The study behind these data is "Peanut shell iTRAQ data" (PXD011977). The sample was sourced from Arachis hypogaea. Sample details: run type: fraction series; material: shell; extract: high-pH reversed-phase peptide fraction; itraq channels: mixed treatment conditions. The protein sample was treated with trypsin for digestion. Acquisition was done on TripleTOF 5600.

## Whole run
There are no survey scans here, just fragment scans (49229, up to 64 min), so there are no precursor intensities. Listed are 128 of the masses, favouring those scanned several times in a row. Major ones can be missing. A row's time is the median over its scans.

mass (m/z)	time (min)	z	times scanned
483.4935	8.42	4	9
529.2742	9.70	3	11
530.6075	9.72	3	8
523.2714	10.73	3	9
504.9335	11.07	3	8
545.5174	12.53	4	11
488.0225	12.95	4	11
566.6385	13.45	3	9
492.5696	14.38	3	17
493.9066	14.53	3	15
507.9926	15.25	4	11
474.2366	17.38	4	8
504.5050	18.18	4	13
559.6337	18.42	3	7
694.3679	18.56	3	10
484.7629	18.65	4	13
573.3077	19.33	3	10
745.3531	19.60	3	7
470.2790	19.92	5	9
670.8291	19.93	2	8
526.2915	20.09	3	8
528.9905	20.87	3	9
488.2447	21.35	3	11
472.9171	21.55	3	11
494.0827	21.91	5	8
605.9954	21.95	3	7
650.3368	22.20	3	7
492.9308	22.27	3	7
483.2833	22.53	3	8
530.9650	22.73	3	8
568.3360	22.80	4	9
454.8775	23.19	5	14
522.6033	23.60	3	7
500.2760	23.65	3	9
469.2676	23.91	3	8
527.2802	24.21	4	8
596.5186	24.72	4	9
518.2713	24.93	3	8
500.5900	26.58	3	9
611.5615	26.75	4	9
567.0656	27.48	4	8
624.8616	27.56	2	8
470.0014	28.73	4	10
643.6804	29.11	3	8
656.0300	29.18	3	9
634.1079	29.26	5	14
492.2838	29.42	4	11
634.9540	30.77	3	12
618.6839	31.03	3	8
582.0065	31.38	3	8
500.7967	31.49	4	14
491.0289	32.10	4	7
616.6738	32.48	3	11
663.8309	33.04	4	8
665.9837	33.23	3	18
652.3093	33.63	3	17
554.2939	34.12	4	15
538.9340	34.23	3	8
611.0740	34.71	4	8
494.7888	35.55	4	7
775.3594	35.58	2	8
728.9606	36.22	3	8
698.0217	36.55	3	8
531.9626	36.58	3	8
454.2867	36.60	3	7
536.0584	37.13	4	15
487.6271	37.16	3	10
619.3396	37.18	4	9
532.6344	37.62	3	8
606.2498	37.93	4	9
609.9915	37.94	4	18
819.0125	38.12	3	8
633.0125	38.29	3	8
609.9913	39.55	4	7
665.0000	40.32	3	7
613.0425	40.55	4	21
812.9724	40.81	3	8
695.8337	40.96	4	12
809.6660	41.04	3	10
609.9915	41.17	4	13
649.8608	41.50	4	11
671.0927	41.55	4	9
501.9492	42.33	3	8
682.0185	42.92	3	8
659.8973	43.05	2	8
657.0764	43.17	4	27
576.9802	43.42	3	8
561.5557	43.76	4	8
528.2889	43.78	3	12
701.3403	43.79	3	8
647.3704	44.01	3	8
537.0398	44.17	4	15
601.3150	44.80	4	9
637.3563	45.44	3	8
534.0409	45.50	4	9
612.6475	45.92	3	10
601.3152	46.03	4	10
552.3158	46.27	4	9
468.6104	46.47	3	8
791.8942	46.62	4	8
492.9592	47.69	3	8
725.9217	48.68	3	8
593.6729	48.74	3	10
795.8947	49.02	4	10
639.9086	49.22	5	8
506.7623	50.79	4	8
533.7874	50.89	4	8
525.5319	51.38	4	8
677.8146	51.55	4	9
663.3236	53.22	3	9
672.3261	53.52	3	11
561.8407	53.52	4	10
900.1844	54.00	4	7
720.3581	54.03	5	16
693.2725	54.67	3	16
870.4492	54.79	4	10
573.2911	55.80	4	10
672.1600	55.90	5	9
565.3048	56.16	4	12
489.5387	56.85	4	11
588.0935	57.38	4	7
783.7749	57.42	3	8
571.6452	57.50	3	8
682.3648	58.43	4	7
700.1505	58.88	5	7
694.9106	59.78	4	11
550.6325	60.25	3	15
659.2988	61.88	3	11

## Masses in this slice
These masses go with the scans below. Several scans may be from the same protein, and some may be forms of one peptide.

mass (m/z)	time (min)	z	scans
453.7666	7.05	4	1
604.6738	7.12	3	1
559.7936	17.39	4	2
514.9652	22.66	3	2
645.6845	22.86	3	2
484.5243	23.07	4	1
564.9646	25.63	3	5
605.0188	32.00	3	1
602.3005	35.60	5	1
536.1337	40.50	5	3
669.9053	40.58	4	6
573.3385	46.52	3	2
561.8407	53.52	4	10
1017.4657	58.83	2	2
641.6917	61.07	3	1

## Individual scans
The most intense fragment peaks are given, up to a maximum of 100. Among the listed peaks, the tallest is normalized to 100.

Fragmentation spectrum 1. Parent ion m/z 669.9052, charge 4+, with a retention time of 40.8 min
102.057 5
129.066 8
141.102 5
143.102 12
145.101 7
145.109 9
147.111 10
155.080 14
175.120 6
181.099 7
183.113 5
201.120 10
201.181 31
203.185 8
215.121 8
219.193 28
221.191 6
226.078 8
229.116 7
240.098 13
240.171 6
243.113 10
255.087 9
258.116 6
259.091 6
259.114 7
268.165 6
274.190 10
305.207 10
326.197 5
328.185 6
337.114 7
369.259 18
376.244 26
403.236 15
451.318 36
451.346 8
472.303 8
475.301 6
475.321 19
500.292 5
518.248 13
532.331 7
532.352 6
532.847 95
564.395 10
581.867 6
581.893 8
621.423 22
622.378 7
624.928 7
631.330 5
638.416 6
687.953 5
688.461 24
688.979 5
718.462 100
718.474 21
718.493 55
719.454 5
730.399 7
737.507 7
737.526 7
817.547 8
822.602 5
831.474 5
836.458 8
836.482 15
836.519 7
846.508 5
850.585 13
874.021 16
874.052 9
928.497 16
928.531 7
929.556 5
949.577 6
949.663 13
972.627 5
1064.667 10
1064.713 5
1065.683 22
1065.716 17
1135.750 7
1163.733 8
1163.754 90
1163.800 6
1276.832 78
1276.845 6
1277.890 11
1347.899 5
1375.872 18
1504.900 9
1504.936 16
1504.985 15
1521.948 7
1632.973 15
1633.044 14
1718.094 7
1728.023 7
Potential peptides:
1) [iTRAQ8plex]-K[iTRAQ8plex]IVDVLVEQNIVPGIK[iTRAQ8plex] (confidence 0.99)
From: Fructose-bisphosphate aldolase (Ahy_A03g016351, A0A445E302)
Matched peaks:
y1+: 451.318
y2+: 564.395
y3+: 621.423
y4+: 718.474
y5+: 817.547
y13+: 1728.023
b1+: 737.507
b1++: 369.259
b2+: 850.585
b3+: 949.663
b3++: 475.321
b4+: 1064.713
b4++: 532.847
b5+: 1163.754
b6+: 1276.845
b7+: 1375.872
b7++: 688.461
b8+: 1504.936
b9+: 1633.044
b10++: 874.021
y2-NH3++: 274.190
a2+: 822.602
a5+: 1135.750
a7+: 1347.899
internal-PGI: 268.165
internal-IVD: 328.185
imm(E): 102.057
cleaved tag: 305.207

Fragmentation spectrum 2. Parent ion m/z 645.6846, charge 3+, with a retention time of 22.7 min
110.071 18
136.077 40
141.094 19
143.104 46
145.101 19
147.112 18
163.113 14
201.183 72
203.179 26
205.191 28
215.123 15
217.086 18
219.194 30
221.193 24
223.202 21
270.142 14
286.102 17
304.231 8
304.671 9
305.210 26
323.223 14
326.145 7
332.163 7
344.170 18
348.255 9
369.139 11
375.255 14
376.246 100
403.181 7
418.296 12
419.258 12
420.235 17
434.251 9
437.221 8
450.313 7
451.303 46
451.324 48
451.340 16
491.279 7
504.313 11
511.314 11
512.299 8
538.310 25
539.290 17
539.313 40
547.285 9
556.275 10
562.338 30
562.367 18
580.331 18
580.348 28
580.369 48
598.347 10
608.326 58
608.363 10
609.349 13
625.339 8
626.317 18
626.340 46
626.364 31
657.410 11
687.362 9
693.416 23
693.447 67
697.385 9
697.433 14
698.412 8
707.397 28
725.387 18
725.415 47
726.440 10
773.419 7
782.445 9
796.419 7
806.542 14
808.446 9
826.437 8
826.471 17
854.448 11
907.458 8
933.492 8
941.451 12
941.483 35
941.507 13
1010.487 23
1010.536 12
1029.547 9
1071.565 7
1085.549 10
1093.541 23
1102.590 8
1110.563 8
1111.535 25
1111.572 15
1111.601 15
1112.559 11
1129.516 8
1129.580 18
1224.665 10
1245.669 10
Potential peptides:
1) [iTRAQ8plex]-AYSVTDSTILEK[iTRAQ8plex] (confidence 0.99)
From: protein-serine/threonine phosphatase (Ahy_B03g066170, A0A445A3G6)
Matched peaks:
y1+: 451.324
y2+: 580.369
y3+: 693.447
y4+: 806.542
b1+: 376.246
b2+: 539.313
b3+: 626.340
b4+: 725.415
b5+: 826.471
b6+: 941.483
b8+: 1129.580
y2-H2O+: 562.338
b3-H2O+: 608.326
b4-H2O+: 707.397
b5-H2O+: 808.446
b7-H2O+: 1010.487
b8-H2O+: 1111.572
b9-H2O+: 1224.665
a1+: 348.255
a2+: 511.314
a3+: 598.347
internal-SVTD: 403.181
imm(Y): 136.077
cleaved tag: 305.210
b8-H2O+ isotope: 1112.559

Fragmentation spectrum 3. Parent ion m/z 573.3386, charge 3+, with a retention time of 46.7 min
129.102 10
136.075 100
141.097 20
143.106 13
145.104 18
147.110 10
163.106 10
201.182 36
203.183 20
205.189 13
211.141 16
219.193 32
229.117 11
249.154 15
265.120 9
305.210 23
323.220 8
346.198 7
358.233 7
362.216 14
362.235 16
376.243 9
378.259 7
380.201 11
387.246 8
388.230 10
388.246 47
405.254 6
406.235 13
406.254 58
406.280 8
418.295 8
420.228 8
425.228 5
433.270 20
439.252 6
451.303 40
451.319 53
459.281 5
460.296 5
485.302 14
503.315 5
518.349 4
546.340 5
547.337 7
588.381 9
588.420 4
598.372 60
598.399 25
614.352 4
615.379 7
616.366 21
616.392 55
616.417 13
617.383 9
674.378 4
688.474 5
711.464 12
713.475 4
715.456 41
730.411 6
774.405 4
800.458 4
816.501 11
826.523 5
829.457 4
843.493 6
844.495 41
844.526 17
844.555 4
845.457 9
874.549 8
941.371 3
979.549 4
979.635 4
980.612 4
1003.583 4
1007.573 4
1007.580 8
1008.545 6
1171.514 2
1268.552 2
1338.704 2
Potential peptides:
1) [iTRAQ8plex]-TPLVEYLFK[iTRAQ8plex] (confidence 0.99)
From: Tropinone reductase (Ahy_A03g011400, A0A445DQP2)
Matched peaks:
y1+: 451.319
y2+: 598.399
y3+: 711.464
y4+: 874.549
y5+: 1003.583
b1+: 406.254
b2+: 503.315
b3+: 616.392
b4+: 715.456
b5+: 844.495
b6+: 1007.573
b2-H2O+: 485.302
b5-H2O+: 826.523
a1+: 378.259
a3+: 588.420
internal-PLVE: 439.252
imm(Y): 136.075
cleaved tag: 305.210

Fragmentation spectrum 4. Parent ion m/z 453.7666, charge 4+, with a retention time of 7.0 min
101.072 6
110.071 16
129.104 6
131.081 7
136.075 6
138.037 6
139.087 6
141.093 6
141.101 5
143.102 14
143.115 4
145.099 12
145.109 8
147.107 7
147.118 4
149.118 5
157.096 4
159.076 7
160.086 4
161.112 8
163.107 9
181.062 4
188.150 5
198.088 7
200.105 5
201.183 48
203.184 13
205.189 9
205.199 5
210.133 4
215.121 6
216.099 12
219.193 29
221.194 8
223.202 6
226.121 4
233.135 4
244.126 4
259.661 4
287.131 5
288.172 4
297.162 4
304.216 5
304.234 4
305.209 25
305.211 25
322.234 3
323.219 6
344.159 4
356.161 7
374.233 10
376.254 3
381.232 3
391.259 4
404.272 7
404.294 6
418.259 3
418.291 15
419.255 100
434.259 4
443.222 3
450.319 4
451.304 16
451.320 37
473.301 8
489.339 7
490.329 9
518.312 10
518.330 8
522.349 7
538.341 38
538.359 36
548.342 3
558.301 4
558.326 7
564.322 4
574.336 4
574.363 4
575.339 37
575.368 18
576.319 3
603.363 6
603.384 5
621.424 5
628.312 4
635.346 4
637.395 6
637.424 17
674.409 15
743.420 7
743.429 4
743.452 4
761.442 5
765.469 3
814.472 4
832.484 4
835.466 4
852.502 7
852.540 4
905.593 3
Potential peptides:
1) [iTRAQ8plex]-NVGVSAQSQVSK[iTRAQ8plex] (confidence 0.99)
From: C2H2-type domain-containing protein (Ahy_B07g087525, A0A444YCD8)
Matched peaks:
y1+: 451.320
y2+: 538.359
y3+: 637.424
y4+: 765.469
y5+: 852.502
b1+: 419.255
b2+: 518.330
b3+: 575.339
b4+: 674.409
b5+: 761.442
b6+: 832.484
y4-H2O++: 374.233
y5-NH3+: 835.466
y5-NH3++: 418.259
b3-NH3+: 558.326
b5-H2O+: 743.429
b6-H2O+: 814.472
a1+: 391.259
a2+: 490.329
internal-GVS-H2O: 226.121
internal-GVS: 244.126
internal-SAQ: 287.131
internal-QSQ: 344.159
internal-QSQV: 443.222
imm(Q): 101.072
cleaved tag: 305.211

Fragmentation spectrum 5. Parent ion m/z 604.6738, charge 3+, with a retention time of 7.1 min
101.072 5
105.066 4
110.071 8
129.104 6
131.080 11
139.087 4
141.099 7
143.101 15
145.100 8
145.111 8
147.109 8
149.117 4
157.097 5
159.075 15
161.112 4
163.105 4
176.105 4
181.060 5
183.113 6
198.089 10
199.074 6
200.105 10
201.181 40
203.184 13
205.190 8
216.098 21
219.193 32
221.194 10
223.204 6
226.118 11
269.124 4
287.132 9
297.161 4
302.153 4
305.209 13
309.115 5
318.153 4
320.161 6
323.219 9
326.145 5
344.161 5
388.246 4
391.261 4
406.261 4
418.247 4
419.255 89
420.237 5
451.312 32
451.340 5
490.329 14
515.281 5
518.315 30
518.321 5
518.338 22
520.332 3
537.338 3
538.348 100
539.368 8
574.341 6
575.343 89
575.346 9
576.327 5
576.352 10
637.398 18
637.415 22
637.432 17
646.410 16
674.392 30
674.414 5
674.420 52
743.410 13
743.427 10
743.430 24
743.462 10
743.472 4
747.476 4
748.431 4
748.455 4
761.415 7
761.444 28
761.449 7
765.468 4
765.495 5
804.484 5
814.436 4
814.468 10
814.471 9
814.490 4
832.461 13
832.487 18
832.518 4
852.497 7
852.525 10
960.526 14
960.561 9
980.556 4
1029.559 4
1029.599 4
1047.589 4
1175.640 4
Same neutral mass as scan 4, at another charge and at about the same time. Recurring here: scan 4's b4+, b5+, b6+, y1+, y2+, y3+, y4+ and y5+.
Potential peptides:
1) [iTRAQ8plex]-NVGVSAQSQVSK[iTRAQ8plex] (confidence 0.99)
From: C2H2-type domain-containing protein (Ahy_B07g087525, A0A444YCD8)
Matched peaks:
y1+: 451.312
y2+: 538.348
y3+: 637.415
y4+: 765.468
y5+: 852.497
y6+: 980.556
b1+: 419.255
b2+: 518.321
b3+: 575.346
b4+: 674.414
b5+: 761.444
b6+: 832.487
b7+: 960.526
b8+: 1047.589
b9+: 1175.640
y2-H2O+: 520.332
y4-H2O+: 747.476
y4-NH3+: 748.455
y5-NH3++: 418.247
b5-H2O+: 743.430
b6-H2O+: 814.471
b8-H2O+: 1029.559
a1+: 391.261
a2+: 490.329
a4+: 646.410
a6+: 804.484
internal-SAQ-H2O: 269.124
internal-SAQ: 287.132
internal-QSQ-H2O: 326.145
internal-QSQ: 344.161
imm(Q): 101.072
cleaved tag: 305.209

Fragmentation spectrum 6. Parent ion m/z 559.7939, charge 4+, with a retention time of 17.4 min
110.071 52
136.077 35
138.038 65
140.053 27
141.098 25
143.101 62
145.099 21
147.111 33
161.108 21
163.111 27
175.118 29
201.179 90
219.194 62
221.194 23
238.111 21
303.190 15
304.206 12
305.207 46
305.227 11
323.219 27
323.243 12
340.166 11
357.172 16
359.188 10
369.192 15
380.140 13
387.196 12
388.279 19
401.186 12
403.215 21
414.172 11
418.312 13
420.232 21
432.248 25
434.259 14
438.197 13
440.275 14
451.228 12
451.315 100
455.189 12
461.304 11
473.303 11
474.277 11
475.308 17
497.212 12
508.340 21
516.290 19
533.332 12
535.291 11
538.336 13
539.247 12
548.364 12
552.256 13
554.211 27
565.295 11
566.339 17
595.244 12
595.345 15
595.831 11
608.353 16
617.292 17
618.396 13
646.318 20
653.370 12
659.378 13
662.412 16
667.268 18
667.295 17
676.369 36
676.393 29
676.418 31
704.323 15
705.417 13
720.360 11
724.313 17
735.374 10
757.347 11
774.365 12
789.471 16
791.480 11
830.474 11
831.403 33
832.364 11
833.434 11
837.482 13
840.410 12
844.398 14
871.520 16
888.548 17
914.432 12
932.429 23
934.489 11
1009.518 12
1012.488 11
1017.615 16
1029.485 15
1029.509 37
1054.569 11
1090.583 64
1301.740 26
Potential peptides:
1) [Acetyl]-MEHNLGQGNVPPPGSIDK[iTRAQ8plex] (confidence 0.90)
From: Histone-lysine N-methyltransferase (Ahy_B06g083715, A0A444YQF6)
Matched peaks:
y1+: 451.315
y2+: 566.339
y7+: 1017.615
b4+: 554.211
b5+: 667.295
b6+: 724.313
b8++: 455.189
y3-NH3+: 662.412
y14-NH3++: 833.434
imm(H): 110.071

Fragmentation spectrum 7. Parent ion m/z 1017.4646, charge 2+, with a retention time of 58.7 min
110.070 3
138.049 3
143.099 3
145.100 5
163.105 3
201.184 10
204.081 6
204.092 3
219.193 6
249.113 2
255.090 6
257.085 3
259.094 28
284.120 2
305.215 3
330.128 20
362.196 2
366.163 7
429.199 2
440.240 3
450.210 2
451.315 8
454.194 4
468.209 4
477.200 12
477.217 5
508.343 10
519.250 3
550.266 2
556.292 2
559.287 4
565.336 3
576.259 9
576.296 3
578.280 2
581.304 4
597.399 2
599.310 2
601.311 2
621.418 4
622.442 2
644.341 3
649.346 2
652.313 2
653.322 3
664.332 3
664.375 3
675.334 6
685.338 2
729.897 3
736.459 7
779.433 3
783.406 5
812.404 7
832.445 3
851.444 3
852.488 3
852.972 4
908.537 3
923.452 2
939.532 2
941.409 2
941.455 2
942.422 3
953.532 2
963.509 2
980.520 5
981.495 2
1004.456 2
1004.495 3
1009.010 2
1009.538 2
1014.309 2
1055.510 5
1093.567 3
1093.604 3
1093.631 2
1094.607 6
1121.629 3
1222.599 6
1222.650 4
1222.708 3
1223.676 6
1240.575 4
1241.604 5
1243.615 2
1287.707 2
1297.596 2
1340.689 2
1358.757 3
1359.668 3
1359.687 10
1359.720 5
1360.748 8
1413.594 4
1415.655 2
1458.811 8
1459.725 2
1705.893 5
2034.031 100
Potential peptides: not identified

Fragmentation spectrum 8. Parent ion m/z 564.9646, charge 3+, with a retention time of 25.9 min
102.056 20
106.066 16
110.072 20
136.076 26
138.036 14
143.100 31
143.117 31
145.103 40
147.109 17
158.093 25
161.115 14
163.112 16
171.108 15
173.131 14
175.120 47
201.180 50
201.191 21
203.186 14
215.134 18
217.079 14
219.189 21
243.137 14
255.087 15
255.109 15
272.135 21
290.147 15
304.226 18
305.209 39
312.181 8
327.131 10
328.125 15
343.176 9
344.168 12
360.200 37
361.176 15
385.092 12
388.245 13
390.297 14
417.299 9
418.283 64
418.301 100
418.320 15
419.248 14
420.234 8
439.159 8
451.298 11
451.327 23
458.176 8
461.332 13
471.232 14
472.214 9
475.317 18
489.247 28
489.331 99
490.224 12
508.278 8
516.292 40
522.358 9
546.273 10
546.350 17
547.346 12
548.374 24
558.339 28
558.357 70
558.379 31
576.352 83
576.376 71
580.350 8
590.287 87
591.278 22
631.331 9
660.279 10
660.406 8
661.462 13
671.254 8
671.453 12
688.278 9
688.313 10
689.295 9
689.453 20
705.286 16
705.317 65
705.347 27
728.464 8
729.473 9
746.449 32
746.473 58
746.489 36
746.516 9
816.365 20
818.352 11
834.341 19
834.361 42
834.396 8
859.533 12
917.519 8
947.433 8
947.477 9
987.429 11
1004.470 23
Potential peptides:
1) [iTRAQ8plex]-LASIGLEN[Deamidated]TEANR (confidence 0.90)
2) [iTRAQ8plex]-LASIGLENTEAN[Deamidated]R (confidence 0.05)
The peaks do not settle the modification site.
From: Fructose-bisphosphate aldolase (Ahy_A03g016351, A0A445E302)
Matched peaks (first sequence):
y1+: 175.120
y3+: 360.200
y4+: 489.247
y5+: 590.287
y6+: 705.317
y7+: 834.361
y8+: 947.433
y9+: 1004.470
b1+: 418.301
b2+: 489.331
b3+: 576.376
b4+: 689.453
b5+: 746.473
b6+: 859.533
y1-NH3+: 158.093
y2-NH3+: 272.135
y3-NH3+: 343.176
y4-H2O+: 471.232
y4-NH3+: 472.214
y6-NH3+: 688.278
y6-H2O++: 344.168
y7-H2O+: 816.365
y9-NH3+: 987.429
b3-H2O+: 558.357
b4-H2O+: 671.453
b5-H2O+: 728.464
a1+: 390.297
a2+: 461.332
a3+: 548.374
a4+: 661.462
internal-N[Deamidated]T: 217.079
internal-LE: 243.137
imm(E): 102.056
cleaved tag: 305.209

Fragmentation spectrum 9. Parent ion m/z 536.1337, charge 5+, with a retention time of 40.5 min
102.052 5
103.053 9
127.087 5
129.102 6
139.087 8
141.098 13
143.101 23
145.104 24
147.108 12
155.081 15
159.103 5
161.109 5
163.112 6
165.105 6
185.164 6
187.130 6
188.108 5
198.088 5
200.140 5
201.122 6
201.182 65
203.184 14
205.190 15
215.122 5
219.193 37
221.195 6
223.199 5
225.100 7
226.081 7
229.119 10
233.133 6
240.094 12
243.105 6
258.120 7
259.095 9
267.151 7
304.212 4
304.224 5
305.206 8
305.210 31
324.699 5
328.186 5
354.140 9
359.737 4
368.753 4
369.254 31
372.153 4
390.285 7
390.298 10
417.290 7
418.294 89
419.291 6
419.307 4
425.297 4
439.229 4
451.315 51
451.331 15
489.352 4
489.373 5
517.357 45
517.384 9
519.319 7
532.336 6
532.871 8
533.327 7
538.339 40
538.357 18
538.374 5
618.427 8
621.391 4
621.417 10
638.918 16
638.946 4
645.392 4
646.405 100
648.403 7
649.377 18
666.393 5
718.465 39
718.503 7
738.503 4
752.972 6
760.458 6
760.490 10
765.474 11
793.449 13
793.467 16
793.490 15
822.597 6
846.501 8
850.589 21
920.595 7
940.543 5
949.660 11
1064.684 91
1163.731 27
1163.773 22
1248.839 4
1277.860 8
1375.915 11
The same neutral mass as scan 1, in a different charge state and at about the same time. Recurring here: scan 1's b1++, b2+, b3+, b5+, y1+, y3+ and y4+.
Potential peptides:
1) [iTRAQ8plex]-K[iTRAQ8plex]IVDVLVEQNIVPGIK[iTRAQ8plex] (confidence 0.99)
From: Fructose-bisphosphate aldolase (Ahy_A03g016351, A0A445E302)
Matched peaks:
y1+: 451.315
y3+: 621.417
y4+: 718.465
y4++: 359.737
b1++: 369.254
b2+: 850.589
b3+: 949.660
b4+: 1064.684
b5+: 1163.773
b6++: 638.918
b7+: 1375.915
b8++: 752.972
b2-NH3++: 417.290
a2+: 822.597
internal-IVD: 328.186
internal-EQN-H2O: 354.140
internal-EQN: 372.153
imm(E): 102.052
cleaved tag: 305.210

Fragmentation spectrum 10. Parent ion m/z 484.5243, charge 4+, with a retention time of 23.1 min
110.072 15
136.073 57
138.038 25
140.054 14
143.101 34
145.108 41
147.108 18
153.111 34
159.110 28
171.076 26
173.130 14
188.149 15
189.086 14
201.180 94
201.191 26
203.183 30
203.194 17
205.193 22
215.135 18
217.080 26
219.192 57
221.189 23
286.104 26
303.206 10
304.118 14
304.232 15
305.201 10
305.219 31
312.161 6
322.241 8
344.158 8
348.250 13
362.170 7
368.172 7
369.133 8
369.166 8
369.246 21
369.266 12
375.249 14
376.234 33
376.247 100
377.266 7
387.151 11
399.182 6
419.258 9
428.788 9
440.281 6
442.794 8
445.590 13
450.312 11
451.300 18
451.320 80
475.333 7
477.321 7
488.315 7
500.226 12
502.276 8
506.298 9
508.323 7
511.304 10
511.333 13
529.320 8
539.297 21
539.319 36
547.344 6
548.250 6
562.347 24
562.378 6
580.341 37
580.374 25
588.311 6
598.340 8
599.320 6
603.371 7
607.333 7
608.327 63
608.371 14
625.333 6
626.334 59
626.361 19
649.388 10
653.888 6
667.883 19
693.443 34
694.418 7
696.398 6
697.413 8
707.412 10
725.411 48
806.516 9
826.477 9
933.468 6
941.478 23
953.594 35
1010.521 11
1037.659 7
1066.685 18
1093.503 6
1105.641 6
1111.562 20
The same neutral mass as scan 2, at another charge and at about the same time. The peaks in common include scan 2's b2+, b3+, b4+, b5+, b6+, y1+, y2+ and y3+.
Potential peptides:
1) [iTRAQ8plex]-AYSVTDSTILEK[iTRAQ8plex] (confidence 0.99)
From: protein-serine/threonine phosphatase (Ahy_B03g066170, A0A445A3G6)
Matched peaks:
y1+: 451.320
y2+: 580.374
y3+: 693.443
y4+: 806.516
b1+: 376.247
b2+: 539.319
b3+: 626.334
b4+: 725.411
b5+: 826.477
b6+: 941.478
y2-H2O+: 562.347
b3-H2O+: 608.327
b4-H2O+: 707.412
b7-H2O+: 1010.521
b8-H2O+: 1111.562
a1+: 348.250
a2+: 511.304
a3+: 598.340
a4+: 697.413
internal-TDS-H2O: 286.104
internal-TDS: 304.118

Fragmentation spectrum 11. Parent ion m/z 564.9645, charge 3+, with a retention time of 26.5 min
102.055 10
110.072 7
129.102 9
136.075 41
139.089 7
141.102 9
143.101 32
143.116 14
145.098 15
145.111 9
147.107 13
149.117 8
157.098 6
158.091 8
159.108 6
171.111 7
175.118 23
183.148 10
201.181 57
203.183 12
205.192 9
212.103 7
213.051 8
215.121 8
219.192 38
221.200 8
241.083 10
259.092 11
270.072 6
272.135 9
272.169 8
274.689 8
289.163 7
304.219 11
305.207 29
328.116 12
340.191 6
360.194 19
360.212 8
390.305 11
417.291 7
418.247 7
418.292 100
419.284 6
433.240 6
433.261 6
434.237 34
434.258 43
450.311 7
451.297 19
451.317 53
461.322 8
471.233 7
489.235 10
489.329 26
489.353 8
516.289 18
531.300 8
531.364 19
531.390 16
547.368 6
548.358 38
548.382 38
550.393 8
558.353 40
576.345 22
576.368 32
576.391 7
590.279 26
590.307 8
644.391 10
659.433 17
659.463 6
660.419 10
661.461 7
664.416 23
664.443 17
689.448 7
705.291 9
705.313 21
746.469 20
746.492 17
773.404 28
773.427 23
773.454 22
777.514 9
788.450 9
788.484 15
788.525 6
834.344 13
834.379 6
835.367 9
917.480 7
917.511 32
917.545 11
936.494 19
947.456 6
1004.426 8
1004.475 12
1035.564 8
The same precursor as scan 8. The peaks in common include that scan's b5+, y1+, y3+, y4+, y5+, y6+, y7+ and y9+.
Potential peptides:
1) [iTRAQ8plex]-LASIGLEN[Deamidated]TEANR (confidence 0.99)
From: Fructose-bisphosphate aldolase (Ahy_A03g016351, A0A445E302)
Matched peaks:
y1+: 175.118
y2+: 289.163
y3+: 360.194
y4+: 489.235
y5+: 590.279
y6+: 705.313
y7+: 834.344
y8+: 947.456
y9+: 1004.475
b1+: 418.292
b2+: 489.329
b3+: 576.368
b4+: 689.448
b5+: 746.469
y1-NH3+: 158.091
y2-NH3+: 272.135
y4-H2O+: 471.233
b3-H2O+: 558.353
a1+: 390.305
a2+: 461.322
a3+: 548.382
a4+: 661.461
imm(E): 102.055
cleaved tag: 305.207

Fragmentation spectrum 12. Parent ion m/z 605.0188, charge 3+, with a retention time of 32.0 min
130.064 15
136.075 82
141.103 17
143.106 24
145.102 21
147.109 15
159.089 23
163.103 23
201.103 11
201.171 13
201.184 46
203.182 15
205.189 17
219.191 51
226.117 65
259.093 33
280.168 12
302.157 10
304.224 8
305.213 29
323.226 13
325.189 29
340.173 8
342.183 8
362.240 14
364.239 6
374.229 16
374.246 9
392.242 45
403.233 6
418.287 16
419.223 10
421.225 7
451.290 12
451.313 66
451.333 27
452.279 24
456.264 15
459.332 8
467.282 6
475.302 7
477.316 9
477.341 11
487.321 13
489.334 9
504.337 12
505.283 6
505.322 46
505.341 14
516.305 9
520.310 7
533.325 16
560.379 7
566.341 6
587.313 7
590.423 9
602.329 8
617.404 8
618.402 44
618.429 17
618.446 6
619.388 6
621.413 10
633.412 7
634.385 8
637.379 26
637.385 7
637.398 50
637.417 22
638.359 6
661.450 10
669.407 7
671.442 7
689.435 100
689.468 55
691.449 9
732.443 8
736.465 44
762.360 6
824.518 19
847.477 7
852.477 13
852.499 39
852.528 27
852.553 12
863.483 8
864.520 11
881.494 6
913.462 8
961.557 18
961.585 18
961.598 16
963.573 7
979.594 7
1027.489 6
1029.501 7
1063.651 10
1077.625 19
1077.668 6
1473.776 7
Potential peptides:
1) [iTRAQ8plex]-SIIAYPQVWK[iTRAQ8plex] (confidence 0.99)
From: Uncharacterized protein (Ahy_A02g008350, A0A445EE91)
Matched peaks:
y1+: 451.313
y2+: 637.398
y3+: 736.465
y4+: 864.520
y5+: 961.585
b1+: 392.242
b2+: 505.322
b3+: 618.402
b4+: 689.435
b5+: 852.499
b7+: 1077.625
y2-H2O+: 619.388
y4-NH3+: 847.477
b2-H2O+: 487.321
b4-H2O+: 671.442
a1+: 364.239
a2+: 477.341
a3+: 590.423
a4+: 661.450
a5+: 824.518
internal-PQV: 325.189
imm(Y): 136.075
imm(W): 159.089
cleaved tag: 305.213

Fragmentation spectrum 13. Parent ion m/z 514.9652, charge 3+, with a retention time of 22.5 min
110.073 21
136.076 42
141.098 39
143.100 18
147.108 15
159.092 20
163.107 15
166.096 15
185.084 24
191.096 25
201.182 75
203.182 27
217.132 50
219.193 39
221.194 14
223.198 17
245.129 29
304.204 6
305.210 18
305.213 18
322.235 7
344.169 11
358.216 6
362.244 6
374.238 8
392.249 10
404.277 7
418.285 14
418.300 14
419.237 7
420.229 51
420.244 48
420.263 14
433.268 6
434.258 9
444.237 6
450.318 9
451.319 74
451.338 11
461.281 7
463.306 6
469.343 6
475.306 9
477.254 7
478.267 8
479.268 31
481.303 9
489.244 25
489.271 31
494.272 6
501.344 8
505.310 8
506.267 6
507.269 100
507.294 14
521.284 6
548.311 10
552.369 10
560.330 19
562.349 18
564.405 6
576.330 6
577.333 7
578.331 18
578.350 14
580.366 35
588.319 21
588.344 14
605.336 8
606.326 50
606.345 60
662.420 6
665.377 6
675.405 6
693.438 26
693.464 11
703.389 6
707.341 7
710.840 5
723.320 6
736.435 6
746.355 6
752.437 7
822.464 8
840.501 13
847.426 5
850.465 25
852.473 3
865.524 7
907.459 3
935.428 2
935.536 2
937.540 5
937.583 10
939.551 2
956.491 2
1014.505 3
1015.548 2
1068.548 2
Potential peptides:
1) [iTRAQ8plex]-DSVPFLEK[iTRAQ8plex] (confidence 0.99)
From: Aminomethyltransferase (Ahy_B04g069470, A0A444ZCQ0)
Matched peaks:
y1+: 451.319
y2+: 580.366
y3+: 693.438
y4+: 840.501
y5+: 937.583
y7++: 562.349
b1+: 420.244
b2+: 507.269
b3+: 606.345
b4+: 703.389
b5+: 850.465
b2-H2O+: 489.271
b3-H2O+: 588.319
a1+: 392.249
a2+: 479.268
a3+: 578.350
a4+: 675.405
a5+: 822.464
internal-PFL: 358.216
cleaved tag: 305.213

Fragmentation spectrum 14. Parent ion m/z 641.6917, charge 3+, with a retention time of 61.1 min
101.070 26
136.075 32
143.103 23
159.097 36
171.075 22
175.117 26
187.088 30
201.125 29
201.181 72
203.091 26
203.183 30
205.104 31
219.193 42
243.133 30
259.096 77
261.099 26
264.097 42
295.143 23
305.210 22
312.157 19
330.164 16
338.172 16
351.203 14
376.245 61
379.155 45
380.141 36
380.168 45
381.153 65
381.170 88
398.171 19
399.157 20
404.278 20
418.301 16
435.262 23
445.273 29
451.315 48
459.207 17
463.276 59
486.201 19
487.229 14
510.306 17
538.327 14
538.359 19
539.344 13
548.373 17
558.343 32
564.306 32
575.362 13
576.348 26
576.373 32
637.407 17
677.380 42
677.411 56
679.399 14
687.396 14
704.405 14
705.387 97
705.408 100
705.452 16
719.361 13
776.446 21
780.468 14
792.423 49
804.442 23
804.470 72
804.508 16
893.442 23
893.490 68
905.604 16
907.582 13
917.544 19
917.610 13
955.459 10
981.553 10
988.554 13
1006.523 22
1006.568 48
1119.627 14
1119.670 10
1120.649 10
Potential peptides:
1) [iTRAQ8plex]-ASLEVLITDLEFLR (confidence 0.99)
From: Prefoldin subunit 3 (Ahy_B01g055507, A0A445AWC4)
Matched peaks:
y1+: 175.117
y3+: 435.262
y4+: 564.306
y5+: 677.411
y6+: 792.423
y7+: 893.490
y8+: 1006.568
y9+: 1119.627
b1+: 376.245
b2+: 463.276
b3+: 576.373
b4+: 705.408
b5+: 804.470
b6+: 917.544
y8-H2O+: 988.554
b2-H2O+: 445.273
b3-H2O+: 558.343
b4-H2O+: 687.396
a3+: 548.373
internal-SLE-H2O: 312.157
internal-SLE: 330.164
internal-TDLE: 459.207
cleaved tag: 305.210

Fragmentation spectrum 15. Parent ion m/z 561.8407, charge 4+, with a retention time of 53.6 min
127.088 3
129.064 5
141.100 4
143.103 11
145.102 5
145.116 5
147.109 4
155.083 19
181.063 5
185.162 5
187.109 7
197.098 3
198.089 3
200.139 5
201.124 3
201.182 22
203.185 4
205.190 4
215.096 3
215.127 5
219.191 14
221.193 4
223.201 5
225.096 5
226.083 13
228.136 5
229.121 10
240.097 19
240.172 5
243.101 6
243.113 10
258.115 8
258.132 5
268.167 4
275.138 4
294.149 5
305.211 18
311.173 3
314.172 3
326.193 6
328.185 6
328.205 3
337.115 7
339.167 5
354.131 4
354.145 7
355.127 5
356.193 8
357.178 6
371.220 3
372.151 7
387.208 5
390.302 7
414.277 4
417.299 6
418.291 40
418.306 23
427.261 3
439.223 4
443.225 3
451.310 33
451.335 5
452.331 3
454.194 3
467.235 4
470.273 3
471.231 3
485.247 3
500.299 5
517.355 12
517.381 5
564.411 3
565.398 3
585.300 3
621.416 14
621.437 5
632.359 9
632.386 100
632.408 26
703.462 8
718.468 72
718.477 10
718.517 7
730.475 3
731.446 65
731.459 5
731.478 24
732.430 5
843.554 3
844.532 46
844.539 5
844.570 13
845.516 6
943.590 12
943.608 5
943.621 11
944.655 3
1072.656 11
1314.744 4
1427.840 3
Compared with scan 1, the neutral mass is about 432.26 Da lighter. Shared peaks include that scan's y1+, y3+ and y4+. Moved by the same mass: that scan's b7+ to 943.608 (b6+ here), b8+ to 1072.656 (b7+ here).
Potential peptides:
1) [iTRAQ8plex]-IVDVLVEQNIVPGIK[iTRAQ8plex] (confidence 0.99)
From: Fructose-bisphosphate aldolase (Ahy_A03g016351, A0A445E302)
Matched peaks:
y1+: 451.310
y2+: 564.411
y3+: 621.416
y4+: 718.477
b1+: 418.291
b2+: 517.355
b3+: 632.386
b4+: 731.459
b5+: 844.539
b6+: 943.608
b7+: 1072.656
b9+: 1314.744
b10+: 1427.840
a1+: 390.302
a4+: 703.462
internal-PGI: 268.167
internal-VDV: 314.172
internal-DVL: 328.185
internal-VEQ-H2O: 339.167
internal-QNI: 356.193
internal-VEQ: 357.178
internal-EQN: 372.151
cleaved tag: 305.211

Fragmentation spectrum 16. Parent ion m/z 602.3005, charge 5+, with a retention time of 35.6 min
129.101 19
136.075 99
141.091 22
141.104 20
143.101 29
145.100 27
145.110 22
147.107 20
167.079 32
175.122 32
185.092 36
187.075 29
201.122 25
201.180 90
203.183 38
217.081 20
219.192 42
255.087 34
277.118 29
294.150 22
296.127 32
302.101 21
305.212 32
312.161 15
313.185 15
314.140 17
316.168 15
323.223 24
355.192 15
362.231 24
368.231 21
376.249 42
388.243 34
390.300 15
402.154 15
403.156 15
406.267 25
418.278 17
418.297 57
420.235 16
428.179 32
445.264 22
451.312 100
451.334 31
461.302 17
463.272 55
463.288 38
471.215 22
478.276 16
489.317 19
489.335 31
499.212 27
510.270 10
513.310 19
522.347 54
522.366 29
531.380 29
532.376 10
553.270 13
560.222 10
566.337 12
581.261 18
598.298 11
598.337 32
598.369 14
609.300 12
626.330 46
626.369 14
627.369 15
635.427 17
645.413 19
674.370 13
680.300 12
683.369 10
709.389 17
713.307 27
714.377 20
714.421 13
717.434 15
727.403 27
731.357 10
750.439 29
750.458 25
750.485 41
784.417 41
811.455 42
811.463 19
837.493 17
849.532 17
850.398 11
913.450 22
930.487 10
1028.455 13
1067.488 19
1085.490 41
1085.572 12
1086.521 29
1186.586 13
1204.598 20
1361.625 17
Potential peptides:
1) [iTRAQ8plex]-TGYTGEDGFEISVPSENAVDLAK[iTRAQ8plex] (confidence 0.99)
From: Aminomethyltransferase (Ahy_B04g069470, A0A444ZCQ0)
Matched peaks:
y1+: 451.312
y2+: 522.347
y3+: 635.427
y4+: 750.458
y5+: 849.532
y10++: 674.370
b1+: 406.267
b2+: 463.288
b3+: 626.330
b4+: 727.403
b5+: 784.417
b6+: 913.450
b7+: 1028.455
b8+: 1085.490
b10+: 1361.625
b2-H2O+: 445.264
b4-H2O+: 709.389
b8-H2O+: 1067.488
a3+: 598.337
internal-GED: 302.101
internal-SENA: 402.154
internal-PSEN: 428.179
internal-PSENA: 499.212
imm(Y): 136.075
cleaved tag: 305.212

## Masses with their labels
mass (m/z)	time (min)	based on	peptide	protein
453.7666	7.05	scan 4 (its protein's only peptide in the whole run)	[iTRAQ8plex]-NVGVSAQSQVSK[iTRAQ8plex]	C2H2-type domain-containing protein (A0A444YCD8) (rests on one peptide)
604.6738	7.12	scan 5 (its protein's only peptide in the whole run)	[iTRAQ8plex]-NVGVSAQSQVSK[iTRAQ8plex]	C2H2-type domain-containing protein (A0A444YCD8) (rests on one peptide)
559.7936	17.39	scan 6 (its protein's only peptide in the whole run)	[Acetyl]-MEHNLGQGNVPPPGSIDK[iTRAQ8plex]	Histone-lysine N-methyltransferase (A0A444YQF6) (rests on one peptide)
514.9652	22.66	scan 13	[iTRAQ8plex]-DSVPFLEK[iTRAQ8plex]	Aminomethyltransferase (A0A444ZCQ0)
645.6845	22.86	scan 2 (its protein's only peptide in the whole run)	[iTRAQ8plex]-AYSVTDSTILEK[iTRAQ8plex]	protein-serine/threonine phosphatase (A0A445A3G6) (rests on one peptide)
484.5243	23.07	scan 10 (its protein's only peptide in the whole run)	[iTRAQ8plex]-AYSVTDSTILEK[iTRAQ8plex]	protein-serine/threonine phosphatase (A0A445A3G6) (rests on one peptide)
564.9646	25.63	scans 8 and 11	[iTRAQ8plex]-LASIGLEN[Deamidated]TEANR	Fructose-bisphosphate aldolase (A0A445E302)
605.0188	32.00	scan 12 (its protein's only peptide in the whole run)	[iTRAQ8plex]-SIIAYPQVWK[iTRAQ8plex]	Uncharacterized protein (A0A445EE91) (rests on one peptide)
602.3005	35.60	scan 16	[iTRAQ8plex]-TGYTGEDGFEISVPSENAVDLAK[iTRAQ8plex]	Aminomethyltransferase (A0A444ZCQ0)
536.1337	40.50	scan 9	[iTRAQ8plex]-K[iTRAQ8plex]IVDVLVEQNIVPGIK[iTRAQ8plex]	Fructose-bisphosphate aldolase (A0A445E302)
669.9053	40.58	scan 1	[iTRAQ8plex]-K[iTRAQ8plex]IVDVLVEQNIVPGIK[iTRAQ8plex]	Fructose-bisphosphate aldolase (A0A445E302)
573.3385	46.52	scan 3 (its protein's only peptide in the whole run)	[iTRAQ8plex]-TPLVEYLFK[iTRAQ8plex]	Tropinone reductase (A0A445DQP2) (rests on one peptide)
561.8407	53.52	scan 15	[iTRAQ8plex]-IVDVLVEQNIVPGIK[iTRAQ8plex]	Fructose-bisphosphate aldolase (A0A445E302)
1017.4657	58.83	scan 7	not assigned	-
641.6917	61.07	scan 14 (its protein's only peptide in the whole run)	[iTRAQ8plex]-ASLEVLITDLEFLR	Prefoldin subunit 3 (A0A445AWC4) (rests on one peptide)

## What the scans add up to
- Scans 1, 8, 9, 11 and 15: 3 peptides of Fructose-bisphosphate aldolase (Ahy_A03g016351, A0A445E302). These scans cover residues 85-97 and 133-148 of its 400 residues.
- Scans 13 and 16: 2 peptides of Aminomethyltransferase (Ahy_B04g069470, A0A444ZCQ0). These scans cover residues 95-102 and 225-247 of its 407 residues.